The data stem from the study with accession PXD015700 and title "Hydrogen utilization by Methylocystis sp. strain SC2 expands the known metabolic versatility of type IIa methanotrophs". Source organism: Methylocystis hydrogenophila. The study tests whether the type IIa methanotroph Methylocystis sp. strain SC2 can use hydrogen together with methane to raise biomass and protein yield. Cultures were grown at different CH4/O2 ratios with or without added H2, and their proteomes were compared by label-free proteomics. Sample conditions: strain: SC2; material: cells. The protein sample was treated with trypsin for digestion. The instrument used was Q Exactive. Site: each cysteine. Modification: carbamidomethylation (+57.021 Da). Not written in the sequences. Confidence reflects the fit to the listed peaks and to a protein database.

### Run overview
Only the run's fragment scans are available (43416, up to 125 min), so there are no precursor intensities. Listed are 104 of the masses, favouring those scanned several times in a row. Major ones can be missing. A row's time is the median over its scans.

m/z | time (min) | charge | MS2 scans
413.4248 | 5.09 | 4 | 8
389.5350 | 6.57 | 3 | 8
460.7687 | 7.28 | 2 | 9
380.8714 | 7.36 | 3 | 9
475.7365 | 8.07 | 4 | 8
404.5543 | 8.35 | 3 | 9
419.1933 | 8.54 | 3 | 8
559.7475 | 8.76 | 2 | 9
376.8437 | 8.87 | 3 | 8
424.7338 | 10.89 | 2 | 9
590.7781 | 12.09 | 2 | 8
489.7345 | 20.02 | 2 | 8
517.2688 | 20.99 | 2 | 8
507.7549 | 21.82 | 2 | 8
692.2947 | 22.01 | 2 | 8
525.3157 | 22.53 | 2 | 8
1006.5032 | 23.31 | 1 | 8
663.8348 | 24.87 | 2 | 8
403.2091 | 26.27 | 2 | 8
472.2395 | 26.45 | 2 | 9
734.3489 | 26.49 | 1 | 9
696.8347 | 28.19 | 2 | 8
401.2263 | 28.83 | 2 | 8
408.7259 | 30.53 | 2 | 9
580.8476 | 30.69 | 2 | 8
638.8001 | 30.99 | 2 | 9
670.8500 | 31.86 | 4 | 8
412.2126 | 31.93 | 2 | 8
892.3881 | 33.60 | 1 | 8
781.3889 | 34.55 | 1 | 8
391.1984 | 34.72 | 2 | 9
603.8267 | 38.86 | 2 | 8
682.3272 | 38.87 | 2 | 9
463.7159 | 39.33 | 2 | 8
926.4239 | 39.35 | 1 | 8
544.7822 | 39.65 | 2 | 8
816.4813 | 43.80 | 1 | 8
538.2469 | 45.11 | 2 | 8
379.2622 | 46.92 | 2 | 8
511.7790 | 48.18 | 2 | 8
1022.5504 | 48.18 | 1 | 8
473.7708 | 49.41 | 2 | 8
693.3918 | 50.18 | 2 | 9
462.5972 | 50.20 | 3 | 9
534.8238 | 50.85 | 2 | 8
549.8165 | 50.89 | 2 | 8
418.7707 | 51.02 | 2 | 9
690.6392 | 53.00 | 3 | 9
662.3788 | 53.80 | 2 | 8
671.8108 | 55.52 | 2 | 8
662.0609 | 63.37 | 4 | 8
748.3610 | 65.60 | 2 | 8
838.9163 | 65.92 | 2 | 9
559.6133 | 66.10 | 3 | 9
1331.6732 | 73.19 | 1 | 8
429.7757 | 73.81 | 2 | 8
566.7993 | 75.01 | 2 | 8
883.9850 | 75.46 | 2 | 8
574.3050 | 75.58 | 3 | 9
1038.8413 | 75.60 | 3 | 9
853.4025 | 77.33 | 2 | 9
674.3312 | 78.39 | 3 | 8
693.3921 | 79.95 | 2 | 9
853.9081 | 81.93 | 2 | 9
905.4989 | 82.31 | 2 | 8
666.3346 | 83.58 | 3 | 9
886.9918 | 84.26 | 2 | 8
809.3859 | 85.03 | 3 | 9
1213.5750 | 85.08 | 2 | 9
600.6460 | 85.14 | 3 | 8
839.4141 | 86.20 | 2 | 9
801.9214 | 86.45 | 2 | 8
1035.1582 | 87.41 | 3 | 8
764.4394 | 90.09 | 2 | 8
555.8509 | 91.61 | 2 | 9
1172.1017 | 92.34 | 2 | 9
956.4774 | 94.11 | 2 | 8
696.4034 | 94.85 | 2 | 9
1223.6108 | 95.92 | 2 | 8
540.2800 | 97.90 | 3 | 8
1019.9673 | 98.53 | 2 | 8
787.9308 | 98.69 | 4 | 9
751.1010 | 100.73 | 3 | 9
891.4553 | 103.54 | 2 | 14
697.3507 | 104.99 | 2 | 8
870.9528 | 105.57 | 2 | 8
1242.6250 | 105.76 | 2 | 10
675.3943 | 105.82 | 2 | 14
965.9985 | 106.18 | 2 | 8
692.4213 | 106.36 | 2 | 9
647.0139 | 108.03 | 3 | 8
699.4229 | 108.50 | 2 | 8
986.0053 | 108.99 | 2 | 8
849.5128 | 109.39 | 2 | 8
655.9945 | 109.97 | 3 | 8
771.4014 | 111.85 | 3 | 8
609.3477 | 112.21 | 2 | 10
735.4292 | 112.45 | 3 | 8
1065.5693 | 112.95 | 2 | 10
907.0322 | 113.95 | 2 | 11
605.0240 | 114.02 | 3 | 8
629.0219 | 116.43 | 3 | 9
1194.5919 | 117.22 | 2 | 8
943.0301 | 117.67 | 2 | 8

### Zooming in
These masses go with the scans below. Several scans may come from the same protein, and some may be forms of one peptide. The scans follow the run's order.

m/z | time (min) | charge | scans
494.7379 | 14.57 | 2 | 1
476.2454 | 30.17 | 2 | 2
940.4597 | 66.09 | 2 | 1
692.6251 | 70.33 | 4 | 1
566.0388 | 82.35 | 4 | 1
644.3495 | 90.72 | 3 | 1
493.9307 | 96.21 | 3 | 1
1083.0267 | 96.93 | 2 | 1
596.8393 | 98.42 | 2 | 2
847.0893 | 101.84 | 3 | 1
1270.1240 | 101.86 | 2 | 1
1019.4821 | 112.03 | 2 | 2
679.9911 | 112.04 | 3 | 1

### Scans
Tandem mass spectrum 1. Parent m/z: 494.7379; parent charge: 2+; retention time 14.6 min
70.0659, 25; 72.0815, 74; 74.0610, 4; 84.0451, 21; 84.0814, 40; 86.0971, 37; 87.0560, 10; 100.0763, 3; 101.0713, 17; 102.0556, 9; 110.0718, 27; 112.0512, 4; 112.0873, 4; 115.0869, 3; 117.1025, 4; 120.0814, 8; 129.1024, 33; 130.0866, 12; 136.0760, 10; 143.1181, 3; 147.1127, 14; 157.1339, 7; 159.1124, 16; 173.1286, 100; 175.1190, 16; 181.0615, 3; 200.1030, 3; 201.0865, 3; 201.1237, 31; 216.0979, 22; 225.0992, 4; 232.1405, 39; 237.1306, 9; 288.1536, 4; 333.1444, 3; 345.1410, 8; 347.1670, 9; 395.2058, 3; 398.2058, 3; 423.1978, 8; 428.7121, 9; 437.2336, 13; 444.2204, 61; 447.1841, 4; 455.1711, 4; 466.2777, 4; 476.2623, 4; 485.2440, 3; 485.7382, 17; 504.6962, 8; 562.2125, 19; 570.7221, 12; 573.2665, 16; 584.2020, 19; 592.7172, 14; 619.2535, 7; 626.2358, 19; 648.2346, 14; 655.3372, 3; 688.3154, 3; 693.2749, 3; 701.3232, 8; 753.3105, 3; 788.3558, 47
Ranking:
* SLSQEPDGR	very high, 99%
Protein: FAD-binding oxidoreductase (EHO51_10080, A0A3G8M513, Methylocystis rosea)
Interpreted peaks:
  70.0659 P immonium
  84.0451 E-H2O immonium
  86.0971 L/I immonium
  101.0713 Q immonium
  102.0556 E immonium
  112.0873 R-NH3 immonium
  173.1286 a2
  175.1190 y1
  201.1237 b2
  216.0979 internal SQ
  232.1405 y2
  288.1536 b3
  345.1410 internal SQE
  347.1670 y3
  398.2058 b4-H2O
  444.2204 y4
  485.7382 precursor-H2O++
  573.2665 y5
  701.3232 y6
  788.3558 y7

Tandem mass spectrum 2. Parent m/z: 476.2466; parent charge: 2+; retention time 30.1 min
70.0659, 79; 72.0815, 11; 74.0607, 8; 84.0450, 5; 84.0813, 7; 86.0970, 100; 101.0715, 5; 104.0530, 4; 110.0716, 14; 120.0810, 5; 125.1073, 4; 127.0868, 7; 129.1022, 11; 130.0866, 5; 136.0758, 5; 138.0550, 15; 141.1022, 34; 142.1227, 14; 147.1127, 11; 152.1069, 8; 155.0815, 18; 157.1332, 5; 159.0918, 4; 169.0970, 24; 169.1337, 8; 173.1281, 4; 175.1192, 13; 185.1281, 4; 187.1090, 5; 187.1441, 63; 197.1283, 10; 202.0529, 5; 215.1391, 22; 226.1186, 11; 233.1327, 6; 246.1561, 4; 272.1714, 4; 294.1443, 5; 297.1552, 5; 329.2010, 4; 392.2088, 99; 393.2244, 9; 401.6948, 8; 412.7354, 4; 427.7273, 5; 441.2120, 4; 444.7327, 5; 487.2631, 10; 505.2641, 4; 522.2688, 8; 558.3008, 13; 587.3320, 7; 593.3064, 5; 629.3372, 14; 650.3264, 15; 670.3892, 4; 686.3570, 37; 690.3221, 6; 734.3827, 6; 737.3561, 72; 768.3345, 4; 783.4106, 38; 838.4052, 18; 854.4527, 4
Ranking:
* LTSGAEFAR	very high, 99%
Protein: FAD-binding oxidoreductase (EHO51_10080, A0A3G8M513, Methylocystis rosea)
Interpreted peaks:
  74.0607 T immonium
  84.0450 E-H2O immonium
  86.0970 L/I immonium
  120.0810 F immonium
  175.1192 y1
  187.1441 a2
  197.1283 b2-H2O
  215.1391 b2
  246.1561 y2
  297.1552 y5++
  393.2244 y3
  522.2688 y4
  593.3064 y5
  650.3264 y6
  737.3561 y7
  838.4052 y8

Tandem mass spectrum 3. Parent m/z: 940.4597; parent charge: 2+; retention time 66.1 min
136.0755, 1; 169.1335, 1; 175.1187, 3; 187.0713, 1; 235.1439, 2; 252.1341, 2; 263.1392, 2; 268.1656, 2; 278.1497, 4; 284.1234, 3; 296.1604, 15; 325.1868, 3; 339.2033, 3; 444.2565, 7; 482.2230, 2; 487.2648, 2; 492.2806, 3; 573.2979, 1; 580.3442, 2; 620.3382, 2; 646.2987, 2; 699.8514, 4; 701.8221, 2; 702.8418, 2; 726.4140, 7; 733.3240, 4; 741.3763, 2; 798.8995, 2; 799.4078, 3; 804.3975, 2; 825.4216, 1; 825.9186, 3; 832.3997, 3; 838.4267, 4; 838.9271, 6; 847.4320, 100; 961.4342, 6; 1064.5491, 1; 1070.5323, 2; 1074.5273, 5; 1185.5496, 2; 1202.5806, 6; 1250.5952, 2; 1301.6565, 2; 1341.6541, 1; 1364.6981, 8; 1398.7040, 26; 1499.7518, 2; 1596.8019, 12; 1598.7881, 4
Ranking:
* DAPPTPVQIEVCEPTAR	very high, 99%
Protein: FAD-binding oxidoreductase (EHO51_10080, A0A3G8M513, Methylocystis rosea)
Interpreted peaks:
  175.1187 y1
  187.0713 b2
  278.1497 internal PPT-H2O
  284.1234 b3
  296.1604 internal PPT
  325.1868 internal PVQ
  444.2565 y4
  482.2230 b5
  492.2806 internal PPTPV
  573.2979 y5
  620.3382 internal PPTPVQ
  699.8514 y12++
  733.3240 y6
  741.3763 y13-H2O++
  798.8995 y14++
  799.4078 y14++ iso1
  832.3997 y7
  838.4267 y15-H2O++
  838.9271 y15-H2O++ iso1
  847.4320 y15++
  961.4342 y8
  1074.5273 y9
  1185.5496 y10-NH3
  1202.5806 y10
  1301.6565 y11
  1398.7040 y12
  1499.7518 y13
  1596.8019 y14

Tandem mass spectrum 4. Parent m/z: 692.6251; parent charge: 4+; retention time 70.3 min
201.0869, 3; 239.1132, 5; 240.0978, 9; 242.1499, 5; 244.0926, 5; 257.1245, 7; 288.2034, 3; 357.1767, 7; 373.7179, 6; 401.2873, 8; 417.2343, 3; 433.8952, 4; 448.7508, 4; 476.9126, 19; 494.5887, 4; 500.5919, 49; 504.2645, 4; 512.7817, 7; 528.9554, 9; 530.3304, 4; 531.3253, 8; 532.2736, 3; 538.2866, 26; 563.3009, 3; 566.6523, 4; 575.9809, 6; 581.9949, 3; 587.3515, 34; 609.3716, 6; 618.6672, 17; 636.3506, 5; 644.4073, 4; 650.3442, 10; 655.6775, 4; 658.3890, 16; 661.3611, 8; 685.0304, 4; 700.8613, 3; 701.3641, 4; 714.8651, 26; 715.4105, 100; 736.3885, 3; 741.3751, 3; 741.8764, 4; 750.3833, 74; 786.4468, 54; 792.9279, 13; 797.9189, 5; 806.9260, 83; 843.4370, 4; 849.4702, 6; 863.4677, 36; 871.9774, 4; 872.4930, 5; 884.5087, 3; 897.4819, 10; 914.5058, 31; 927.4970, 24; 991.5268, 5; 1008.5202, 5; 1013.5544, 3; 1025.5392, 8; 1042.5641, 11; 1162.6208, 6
Ranking:
* RPLIEHSLSEHEALIQQAGAGELLR	very high, 99%
Protein: FAD-binding oxidoreductase (EHO51_10080, A0A3G8M513, Methylocystis rosea)
Interpreted peaks:
  201.0869 internal EA
  242.1499 internal IQ
  257.1245 internal QQ
  288.2034 y2
  373.7179 b6++
  401.2873 y3
  417.2343 b7++
  433.8952 b11+++
  448.7508 y9-H2O++
  476.9126 b12+++
  500.5919 b13+++
  512.7817 y10-H2O++
  530.3304 y4
  538.2866 b14+++
  575.9809 b15+++
  587.3515 y5
  609.3716 b5
  618.6672 b16+++
  650.3442 b11++
  658.3890 y6
  685.0304 b18+++
  714.8651 b12++
  715.4105 y7
  741.3751 b13-H2O++
  741.8764 b13-NH3++
  750.3833 b13++
  786.4468 y8
  797.9189 b14-H2O++
  806.9260 b14++
  863.4677 b15++
  897.4819 y9-NH3
  914.5058 y9
  927.4970 b16++
  991.5268 b17++
  1025.5392 y10-NH3
  1042.5641 y10
  1162.6208 b10

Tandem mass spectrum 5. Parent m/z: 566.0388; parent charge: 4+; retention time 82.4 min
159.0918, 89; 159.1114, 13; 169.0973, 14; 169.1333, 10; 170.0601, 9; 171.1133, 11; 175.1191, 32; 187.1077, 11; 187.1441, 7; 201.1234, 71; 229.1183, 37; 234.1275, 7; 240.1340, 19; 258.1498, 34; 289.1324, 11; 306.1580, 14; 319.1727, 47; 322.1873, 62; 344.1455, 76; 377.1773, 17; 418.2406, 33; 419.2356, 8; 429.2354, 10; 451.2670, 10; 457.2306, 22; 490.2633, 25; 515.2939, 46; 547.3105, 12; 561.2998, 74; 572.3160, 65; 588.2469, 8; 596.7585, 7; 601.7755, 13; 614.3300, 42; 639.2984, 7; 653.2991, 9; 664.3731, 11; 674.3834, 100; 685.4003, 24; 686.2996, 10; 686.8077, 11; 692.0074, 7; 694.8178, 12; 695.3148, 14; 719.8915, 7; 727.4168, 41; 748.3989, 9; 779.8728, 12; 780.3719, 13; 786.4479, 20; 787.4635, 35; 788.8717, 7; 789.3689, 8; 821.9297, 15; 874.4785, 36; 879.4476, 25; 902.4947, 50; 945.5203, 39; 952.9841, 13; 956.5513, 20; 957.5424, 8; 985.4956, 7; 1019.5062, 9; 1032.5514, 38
Ranking:
* GLWFDFGHAHHGLTLGPVSGR	very high, 99%
Protein: FAD-binding oxidoreductase (EHO51_10080, A0A3G8M513, Methylocystis rosea)
Interpreted peaks:
  159.0918 W immonium
  171.1133 b2
  175.1191 y1
  258.1498 y5++
  319.1727 y3
  418.2406 y4
  515.2939 y5
  547.3105 y11++
  572.3160 y6
  653.2991 b11++
  685.4003 y7
  719.8915 y14++
  748.3989 y15++
  779.8728 b14-H2O++
  780.3719 b14-H2O++ iso1
  786.4479 y8
  788.8717 b14++
  789.3689 b14++ iso1
  821.9297 y16++
  879.4476 y17++
  952.9841 y18++
  956.5513 y10

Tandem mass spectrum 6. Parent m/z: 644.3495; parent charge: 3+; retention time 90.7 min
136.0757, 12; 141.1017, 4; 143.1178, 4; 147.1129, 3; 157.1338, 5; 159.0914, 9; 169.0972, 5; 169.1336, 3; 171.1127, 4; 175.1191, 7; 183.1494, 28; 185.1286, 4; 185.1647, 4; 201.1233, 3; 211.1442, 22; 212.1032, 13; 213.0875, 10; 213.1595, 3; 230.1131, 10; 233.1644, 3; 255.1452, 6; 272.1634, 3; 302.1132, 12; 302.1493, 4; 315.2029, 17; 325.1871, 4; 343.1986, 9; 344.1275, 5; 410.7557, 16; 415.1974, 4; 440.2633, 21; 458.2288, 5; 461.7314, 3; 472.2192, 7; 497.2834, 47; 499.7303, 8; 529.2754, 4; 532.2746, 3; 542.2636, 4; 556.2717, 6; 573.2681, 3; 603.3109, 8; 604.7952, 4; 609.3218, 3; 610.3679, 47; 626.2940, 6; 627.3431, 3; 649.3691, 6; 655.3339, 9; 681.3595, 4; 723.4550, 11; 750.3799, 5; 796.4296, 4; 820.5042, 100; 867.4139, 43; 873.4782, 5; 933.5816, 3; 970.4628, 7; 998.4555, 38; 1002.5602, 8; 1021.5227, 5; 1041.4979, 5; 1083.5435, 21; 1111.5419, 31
Ranking: none found

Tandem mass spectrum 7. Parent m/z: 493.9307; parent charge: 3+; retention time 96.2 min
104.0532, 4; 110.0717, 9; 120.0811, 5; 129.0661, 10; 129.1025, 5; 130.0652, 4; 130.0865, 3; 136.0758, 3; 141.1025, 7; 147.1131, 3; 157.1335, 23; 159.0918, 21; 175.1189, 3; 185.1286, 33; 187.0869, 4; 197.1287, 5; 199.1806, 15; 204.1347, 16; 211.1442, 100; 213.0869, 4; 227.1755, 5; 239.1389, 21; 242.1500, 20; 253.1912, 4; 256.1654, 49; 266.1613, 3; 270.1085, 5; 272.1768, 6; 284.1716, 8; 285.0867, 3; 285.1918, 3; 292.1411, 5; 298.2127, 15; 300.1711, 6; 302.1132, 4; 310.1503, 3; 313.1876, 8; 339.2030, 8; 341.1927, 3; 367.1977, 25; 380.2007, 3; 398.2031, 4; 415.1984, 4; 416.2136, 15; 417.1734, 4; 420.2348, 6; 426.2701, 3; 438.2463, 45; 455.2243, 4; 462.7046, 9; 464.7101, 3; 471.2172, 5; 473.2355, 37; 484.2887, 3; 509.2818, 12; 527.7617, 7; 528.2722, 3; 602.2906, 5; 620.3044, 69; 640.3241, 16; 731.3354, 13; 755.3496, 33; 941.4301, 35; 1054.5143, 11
Ranking:
* GALALLWDMAPGHK	very high, 99%
Protein: Glutathionylspermidine synthase family protein (F7D13_05255, A0ABX6EFD3, Methylocystis rosea)
Interpreted peaks:
  104.0532 M immonium
  110.0717 H immonium
  129.0661 b2
  129.1025 y1-H2O
  130.0865 y1-NH3
  147.1131 y1
  159.0918 W immonium
  242.1500 b3
  256.1654 internal ALA
  266.1613 y2-H2O
  284.1716 y2
  285.1918 a4
  292.1411 internal PGH
  298.2127 internal LAL
  313.1876 b4
  341.1927 y3
  415.1984 internal LWD
  420.2348 y4-H2O
  426.2701 b5
  438.2463 y4
  462.7046 y8-NH3++
  471.2172 y8++
  484.2887 internal ALLW
  509.2818 y5
  527.7617 y9++
  640.3241 y6
  755.3496 y7
  941.4301 y8
  1054.5143 y9

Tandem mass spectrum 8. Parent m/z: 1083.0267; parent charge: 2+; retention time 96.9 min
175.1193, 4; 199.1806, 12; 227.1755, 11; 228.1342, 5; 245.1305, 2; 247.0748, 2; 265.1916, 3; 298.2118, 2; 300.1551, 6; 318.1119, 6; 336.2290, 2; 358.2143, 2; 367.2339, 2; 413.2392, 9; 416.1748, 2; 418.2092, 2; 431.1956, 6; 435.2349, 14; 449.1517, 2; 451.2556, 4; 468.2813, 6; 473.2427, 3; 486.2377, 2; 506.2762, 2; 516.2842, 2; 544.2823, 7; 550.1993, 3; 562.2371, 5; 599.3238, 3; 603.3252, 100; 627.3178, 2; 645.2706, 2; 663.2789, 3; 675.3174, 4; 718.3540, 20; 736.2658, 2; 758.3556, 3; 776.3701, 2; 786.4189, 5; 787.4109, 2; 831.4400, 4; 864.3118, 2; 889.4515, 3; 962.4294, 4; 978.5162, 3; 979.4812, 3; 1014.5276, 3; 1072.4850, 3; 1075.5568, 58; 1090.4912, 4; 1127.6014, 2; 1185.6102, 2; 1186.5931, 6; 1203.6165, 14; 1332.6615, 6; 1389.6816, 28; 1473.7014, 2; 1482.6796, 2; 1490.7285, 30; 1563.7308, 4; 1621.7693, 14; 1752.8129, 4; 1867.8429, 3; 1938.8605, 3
Ranking:
* LLADMMTGEQPFIDPAPYR	very high, 99%
Protein: FAD-binding oxidoreductase (EHO51_10080, A0A3G8M513, Methylocystis rosea)
Interpreted peaks:
  175.1193 y1
  199.1806 a2
  227.1755 b2
  245.1305 internal PF
  247.0748 internal DM
  298.2118 b3
  300.1551 internal LAD
  318.1119 internal ADM
  358.2143 internal PFI
  413.2392 b4
  416.1748 internal TGEQ
  418.2092 y3-NH3
  431.1956 internal LADM
  435.2349 y3
  449.1517 internal ADMM
  473.2427 internal PFID
  506.2762 y4
  516.2842 a5
  544.2823 b5
  603.3252 y5
  675.3174 b6
  718.3540 y6
  758.3556 b7-H2O
  776.3701 b7
  831.4400 y7
  962.4294 b9
  978.5162 y8
  1072.4850 b10-H2O
  1075.5568 y9
  1090.4912 b10
  1185.6102 y10-H2O
  1186.5931 y10-NH3
  1203.6165 y10
  1332.6615 y11
  1389.6816 y12
  1473.7014 y13-NH3
  1490.7285 y13
  1621.7693 y14
  1752.8129 y15
  1867.8429 y16
  1938.8605 y17

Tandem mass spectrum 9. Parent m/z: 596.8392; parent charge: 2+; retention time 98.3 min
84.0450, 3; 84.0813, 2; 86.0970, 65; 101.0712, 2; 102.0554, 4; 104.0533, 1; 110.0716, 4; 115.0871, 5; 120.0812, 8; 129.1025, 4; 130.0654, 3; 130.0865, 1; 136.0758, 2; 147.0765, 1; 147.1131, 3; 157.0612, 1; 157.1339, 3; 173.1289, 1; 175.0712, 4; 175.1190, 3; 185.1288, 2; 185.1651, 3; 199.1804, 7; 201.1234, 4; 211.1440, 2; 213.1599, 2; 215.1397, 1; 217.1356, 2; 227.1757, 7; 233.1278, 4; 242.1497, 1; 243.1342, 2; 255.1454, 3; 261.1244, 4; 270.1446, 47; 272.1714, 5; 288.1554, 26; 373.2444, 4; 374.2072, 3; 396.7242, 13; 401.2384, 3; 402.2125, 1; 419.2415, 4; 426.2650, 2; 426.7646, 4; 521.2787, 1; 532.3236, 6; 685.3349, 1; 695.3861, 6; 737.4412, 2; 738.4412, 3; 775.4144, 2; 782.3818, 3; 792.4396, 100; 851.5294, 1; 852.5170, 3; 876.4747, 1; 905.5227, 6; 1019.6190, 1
Ranking:
* SSLIPYLFPR	very high, 99%
Protein: FAD-binding oxidoreductase (EHO51_10080, A0A3G8M513, Methylocystis rosea)
Interpreted peaks:
  86.0970 L/I immonium
  120.0812 F immonium
  136.0758 Y immonium
  147.0765 a2
  157.0612 b2-H2O
  173.1289 internal SL-CO
  175.0712 b2
  175.1190 y1
  199.1804 internal LI-CO
  201.1234 internal SL
  211.1440 internal IP
  227.1757 internal LI
  233.1278 internal PY-CO
  255.1454 y2-NH3
  261.1244 internal PY
  270.1446 b3-H2O
  272.1714 y2
  288.1554 b3
  373.2444 a4
  374.2072 internal IPY
  396.7242 y6++
  401.2384 b4
  402.2125 y3-NH3
  419.2415 y3
  521.2787 internal PYLF
  532.3236 y4
  695.3861 y5
  775.4144 y6-NH3
  792.4396 y6
  905.5227 y7

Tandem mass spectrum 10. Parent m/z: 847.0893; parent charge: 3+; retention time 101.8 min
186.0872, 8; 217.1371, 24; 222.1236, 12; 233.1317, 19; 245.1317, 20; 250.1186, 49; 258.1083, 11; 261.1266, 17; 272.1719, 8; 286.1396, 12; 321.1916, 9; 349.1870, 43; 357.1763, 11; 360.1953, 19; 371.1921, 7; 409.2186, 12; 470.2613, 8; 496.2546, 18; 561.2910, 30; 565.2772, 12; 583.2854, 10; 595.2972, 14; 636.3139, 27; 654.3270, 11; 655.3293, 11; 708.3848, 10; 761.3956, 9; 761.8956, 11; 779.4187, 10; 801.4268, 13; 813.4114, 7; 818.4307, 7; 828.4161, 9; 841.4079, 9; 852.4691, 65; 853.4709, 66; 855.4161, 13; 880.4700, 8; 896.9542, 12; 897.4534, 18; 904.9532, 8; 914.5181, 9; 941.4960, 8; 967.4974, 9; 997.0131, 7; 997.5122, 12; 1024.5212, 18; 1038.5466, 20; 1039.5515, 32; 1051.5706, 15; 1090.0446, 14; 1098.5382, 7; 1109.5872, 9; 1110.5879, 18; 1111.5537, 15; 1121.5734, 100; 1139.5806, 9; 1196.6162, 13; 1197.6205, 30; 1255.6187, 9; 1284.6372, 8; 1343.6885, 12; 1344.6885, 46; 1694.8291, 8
Ranking:
* VDAALTEQLGQEYPGSTALWSFR	very high, 99%
Protein: Uncharacterized protein (EHO51_00745, A0A3G8M2Z7, Methylocystis rosea)
Interpreted peaks:
  258.1083 internal DAA
  286.1396 b3
  357.1763 b4
  371.1921 internal EQL
  409.2186 y3
  470.2613 b5
  561.2910 y10++
  595.2972 y4
  708.3848 y5
  779.4187 y6
  828.4161 b8
  841.4079 precursor-NH3+++
  880.4700 y7
  941.4960 b9
  967.4974 y8
  1024.5212 y9
  1121.5734 y10
  1255.6187 b12
  1284.6372 y11
  1694.8291 y15-NH3
Probable second peptide in the scan: M(+15.99)LVGESLVGDGNEVAHIDLIMGPR, charge 3, m/z 846.76; its peaks: b2 261.1266, y2 272.1719, b3 360.1953, y7 801.4268, y8 914.5181, y9 1051.5706

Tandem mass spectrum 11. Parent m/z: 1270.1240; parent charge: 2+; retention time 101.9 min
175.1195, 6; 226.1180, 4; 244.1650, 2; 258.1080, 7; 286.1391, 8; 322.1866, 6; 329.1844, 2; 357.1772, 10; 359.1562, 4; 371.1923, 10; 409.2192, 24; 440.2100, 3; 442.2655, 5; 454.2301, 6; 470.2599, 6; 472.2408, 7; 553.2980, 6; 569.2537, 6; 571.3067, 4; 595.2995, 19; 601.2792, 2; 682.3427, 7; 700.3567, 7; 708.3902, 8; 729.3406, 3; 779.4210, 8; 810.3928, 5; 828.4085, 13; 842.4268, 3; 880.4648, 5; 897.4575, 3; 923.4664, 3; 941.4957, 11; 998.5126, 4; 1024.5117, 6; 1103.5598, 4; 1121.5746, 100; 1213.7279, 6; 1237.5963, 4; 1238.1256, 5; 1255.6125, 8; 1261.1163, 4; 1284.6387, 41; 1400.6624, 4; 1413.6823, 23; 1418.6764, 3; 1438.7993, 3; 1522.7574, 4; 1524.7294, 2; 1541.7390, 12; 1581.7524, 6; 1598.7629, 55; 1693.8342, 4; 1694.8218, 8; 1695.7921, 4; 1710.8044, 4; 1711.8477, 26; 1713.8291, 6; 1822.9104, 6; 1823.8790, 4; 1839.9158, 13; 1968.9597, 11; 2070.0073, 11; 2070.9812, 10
The same neutral mass as scan 10, in a different charge state and at about the same time. Shared peaks include that scan's y3, y4, y5, y6, y7, y9, y10 and y11.
Ranking:
* VDAALTEQLGQEYPGSTALWSFR	very high, 99%
Protein: Uncharacterized protein (EHO51_00745, A0A3G8M2Z7, Methylocystis rosea)
Interpreted peaks:
  175.1195 y1
  258.1080 internal EQ
  286.1391 b3
  322.1866 y2
  329.1844 a4
  357.1772 b4
  359.1562 internal TEQ
  371.1923 internal EQL
  409.2192 y3
  442.2655 a5
  470.2599 b5
  472.2408 internal LTEQ
  553.2980 b6-H2O
  571.3067 b6
  595.2995 y4
  682.3427 b7-H2O
  700.3567 b7
  708.3902 y5
  779.4210 y6
  810.3928 b8-H2O
  828.4085 b8
  880.4648 y7
  923.4664 b9-H2O
  941.4957 b9
  998.5126 b10
  1024.5117 y9
  1103.5598 y10-H2O
  1121.5746 y10
  1237.5963 b12-H2O
  1255.6125 b12
  1261.1163 precursor-H2O++
  1284.6387 y11
  1400.6624 b13-H2O
  1413.6823 y12
  1418.6764 b13
  1524.7294 y13-NH3
  1541.7390 y13
  1581.7524 y14-NH3
  1598.7629 y14
  1693.8342 y15-H2O
  1694.8218 y15-NH3
  1711.8477 y15
  1822.9104 y16-NH3
  1839.9158 y16
  1968.9597 y17
  2070.0073 y18

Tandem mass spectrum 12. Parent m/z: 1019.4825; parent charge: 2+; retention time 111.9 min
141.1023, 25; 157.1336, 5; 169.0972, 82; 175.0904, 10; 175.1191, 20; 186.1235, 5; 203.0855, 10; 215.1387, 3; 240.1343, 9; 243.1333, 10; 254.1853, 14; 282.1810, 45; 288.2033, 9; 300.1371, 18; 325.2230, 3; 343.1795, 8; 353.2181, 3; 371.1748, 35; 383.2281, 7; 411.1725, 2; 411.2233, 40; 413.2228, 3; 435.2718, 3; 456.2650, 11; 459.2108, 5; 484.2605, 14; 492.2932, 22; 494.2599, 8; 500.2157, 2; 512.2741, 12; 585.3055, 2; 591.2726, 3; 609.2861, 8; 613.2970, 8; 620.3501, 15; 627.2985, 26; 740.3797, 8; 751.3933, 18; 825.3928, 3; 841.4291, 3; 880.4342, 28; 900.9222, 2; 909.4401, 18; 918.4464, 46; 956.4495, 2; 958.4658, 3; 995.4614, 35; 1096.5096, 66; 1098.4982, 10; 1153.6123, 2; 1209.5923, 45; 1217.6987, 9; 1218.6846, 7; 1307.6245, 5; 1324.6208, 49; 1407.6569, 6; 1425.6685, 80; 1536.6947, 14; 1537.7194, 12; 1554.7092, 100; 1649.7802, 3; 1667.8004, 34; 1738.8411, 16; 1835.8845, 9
Ranking:
* MAPAIETDLTDEMQGFLR	very high, 99%
Protein: Uncharacterized protein (EHO51_00745, A0A3G8M2Z7, Methylocystis rosea)
Interpreted peaks:
  141.1023 internal AP-CO
  169.0972 internal AP
  175.0904 a2
  175.1191 y1
  203.0855 b2
  215.1387 internal LT
  240.1343 internal APA
  243.1333 internal IE
  282.1810 internal PAI
  288.2033 y2
  300.1371 b3
  343.1795 a4
  353.2181 internal APAI
  371.1748 b4
  411.2233 internal PAIE
  435.2718 y3
  456.2650 a5
  459.2108 internal IETD
  484.2605 b5
  492.2932 y4
  512.2741 internal PAIET
  585.3055 a6
  613.2970 b6
  620.3501 y5
  627.2985 internal PAIETD
  751.3933 y6
  825.3928 y14-H2O++
  880.4342 y7
  909.4401 y16-H2O++
  918.4464 y16++
  995.4614 y8
  1096.5096 y9
  1209.5923 y10
  1324.6208 y11
  1407.6569 y12-H2O
  1425.6685 y12
  1536.6947 y13-H2O
  1554.7092 y13
  1649.7802 y14-H2O
  1667.8004 y14
  1738.8411 y15
  1835.8845 y16

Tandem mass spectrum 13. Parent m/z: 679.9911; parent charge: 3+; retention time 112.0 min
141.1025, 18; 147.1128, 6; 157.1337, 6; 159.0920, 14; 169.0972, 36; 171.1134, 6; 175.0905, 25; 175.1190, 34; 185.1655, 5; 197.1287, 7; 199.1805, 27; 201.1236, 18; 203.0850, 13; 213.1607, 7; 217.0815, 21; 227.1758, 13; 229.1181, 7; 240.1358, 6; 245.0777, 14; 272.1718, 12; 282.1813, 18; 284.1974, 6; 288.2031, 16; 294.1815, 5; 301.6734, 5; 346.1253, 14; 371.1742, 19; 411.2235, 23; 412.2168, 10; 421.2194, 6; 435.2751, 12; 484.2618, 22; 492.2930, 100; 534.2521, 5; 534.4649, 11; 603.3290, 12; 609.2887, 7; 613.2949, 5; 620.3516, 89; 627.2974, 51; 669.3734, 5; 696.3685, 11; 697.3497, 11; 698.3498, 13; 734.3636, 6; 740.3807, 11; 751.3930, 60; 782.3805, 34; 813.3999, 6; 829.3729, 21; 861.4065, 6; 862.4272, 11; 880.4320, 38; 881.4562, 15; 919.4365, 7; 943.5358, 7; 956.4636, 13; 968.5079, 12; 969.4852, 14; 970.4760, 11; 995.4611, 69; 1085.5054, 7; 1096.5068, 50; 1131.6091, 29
Same neutral mass as scan 12, in a different charge state and at about the same time. The peaks in common include scan 12's y2, y3, y4, y5, y6, y7, y8 and y9.
Ranking:
* MAPAIETDLTDEMQGFLR	very high, 99%
Protein: Uncharacterized protein (EHO51_00745, A0A3G8M2Z7, Methylocystis rosea)
Interpreted peaks:
  141.1025 internal AP-CO
  169.0972 internal AP
  175.0905 a2
  175.1190 y1
  201.1236 internal DL-CO
  203.0850 b2
  217.0815 internal TD
  229.1181 internal DL
  240.1358 internal APA
  245.0777 internal DE
  282.1813 internal PAI
  288.2031 y2
  346.1253 internal ETD
  371.1742 b4
  411.2235 internal PAIE
  435.2751 y3
  484.2618 b5
  492.2930 y4
  603.3290 y5-NH3
  613.2949 b6
  620.3516 y5
  627.2974 internal PAIETD
  734.3636 y6-NH3
  751.3930 y6
  829.3729 b8
  861.4065 y15-NH3++
  862.4272 y7-H2O
  880.4320 y7
  995.4611 y8
  1096.5068 y9

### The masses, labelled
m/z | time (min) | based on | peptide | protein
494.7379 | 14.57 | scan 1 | SLSQEPDGR | FAD-binding oxidoreductase (A0A3G8M513)
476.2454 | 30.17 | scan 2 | LTSGAEFAR | FAD-binding oxidoreductase (A0A3G8M513)
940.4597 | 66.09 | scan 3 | DAPPTPVQIEVCEPTAR | FAD-binding oxidoreductase (A0A3G8M513)
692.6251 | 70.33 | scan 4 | RPLIEHSLSEHEALIQQAGAGELLR | FAD-binding oxidoreductase (A0A3G8M513)
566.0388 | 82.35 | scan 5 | GLWFDFGHAHHGLTLGPVSGR | FAD-binding oxidoreductase (A0A3G8M513)
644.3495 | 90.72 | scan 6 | unassigned | -
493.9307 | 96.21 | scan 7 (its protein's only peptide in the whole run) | GALALLWDMAPGHK | Glutathionylspermidine synthase family protein (A0ABX6EFD3) (rests on one peptide)
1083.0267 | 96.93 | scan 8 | LLADMMTGEQPFIDPAPYR | FAD-binding oxidoreductase (A0A3G8M513)
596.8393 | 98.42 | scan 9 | SSLIPYLFPR | FAD-binding oxidoreductase (A0A3G8M513)
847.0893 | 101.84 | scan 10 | VDAALTEQLGQEYPGSTALWSFR | Uncharacterized protein (A0A3G8M2Z7)
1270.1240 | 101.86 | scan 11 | VDAALTEQLGQEYPGSTALWSFR | Uncharacterized protein (A0A3G8M2Z7)
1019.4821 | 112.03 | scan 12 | MAPAIETDLTDEMQGFLR | Uncharacterized protein (A0A3G8M2Z7)
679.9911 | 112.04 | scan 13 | MAPAIETDLTDEMQGFLR | Uncharacterized protein (A0A3G8M2Z7)

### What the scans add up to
- Scans 1, 2, 3, 4, 5, 8 and 9: 7 peptides of FAD-binding oxidoreductase (EHO51_10080, A0A3G8M513, Methylocystis rosea). These scans cover residues 53-62, 112-136, 225-233, 309-317, 319-335 and 371-410 of its 414 residues.
- Scans 10, 11, 12 and 13: 2 peptides of Uncharacterized protein (EHO51_00745, A0A3G8M2Z7, Methylocystis rosea). These scans cover residues 96-118 and 227-244 of its 250 residues.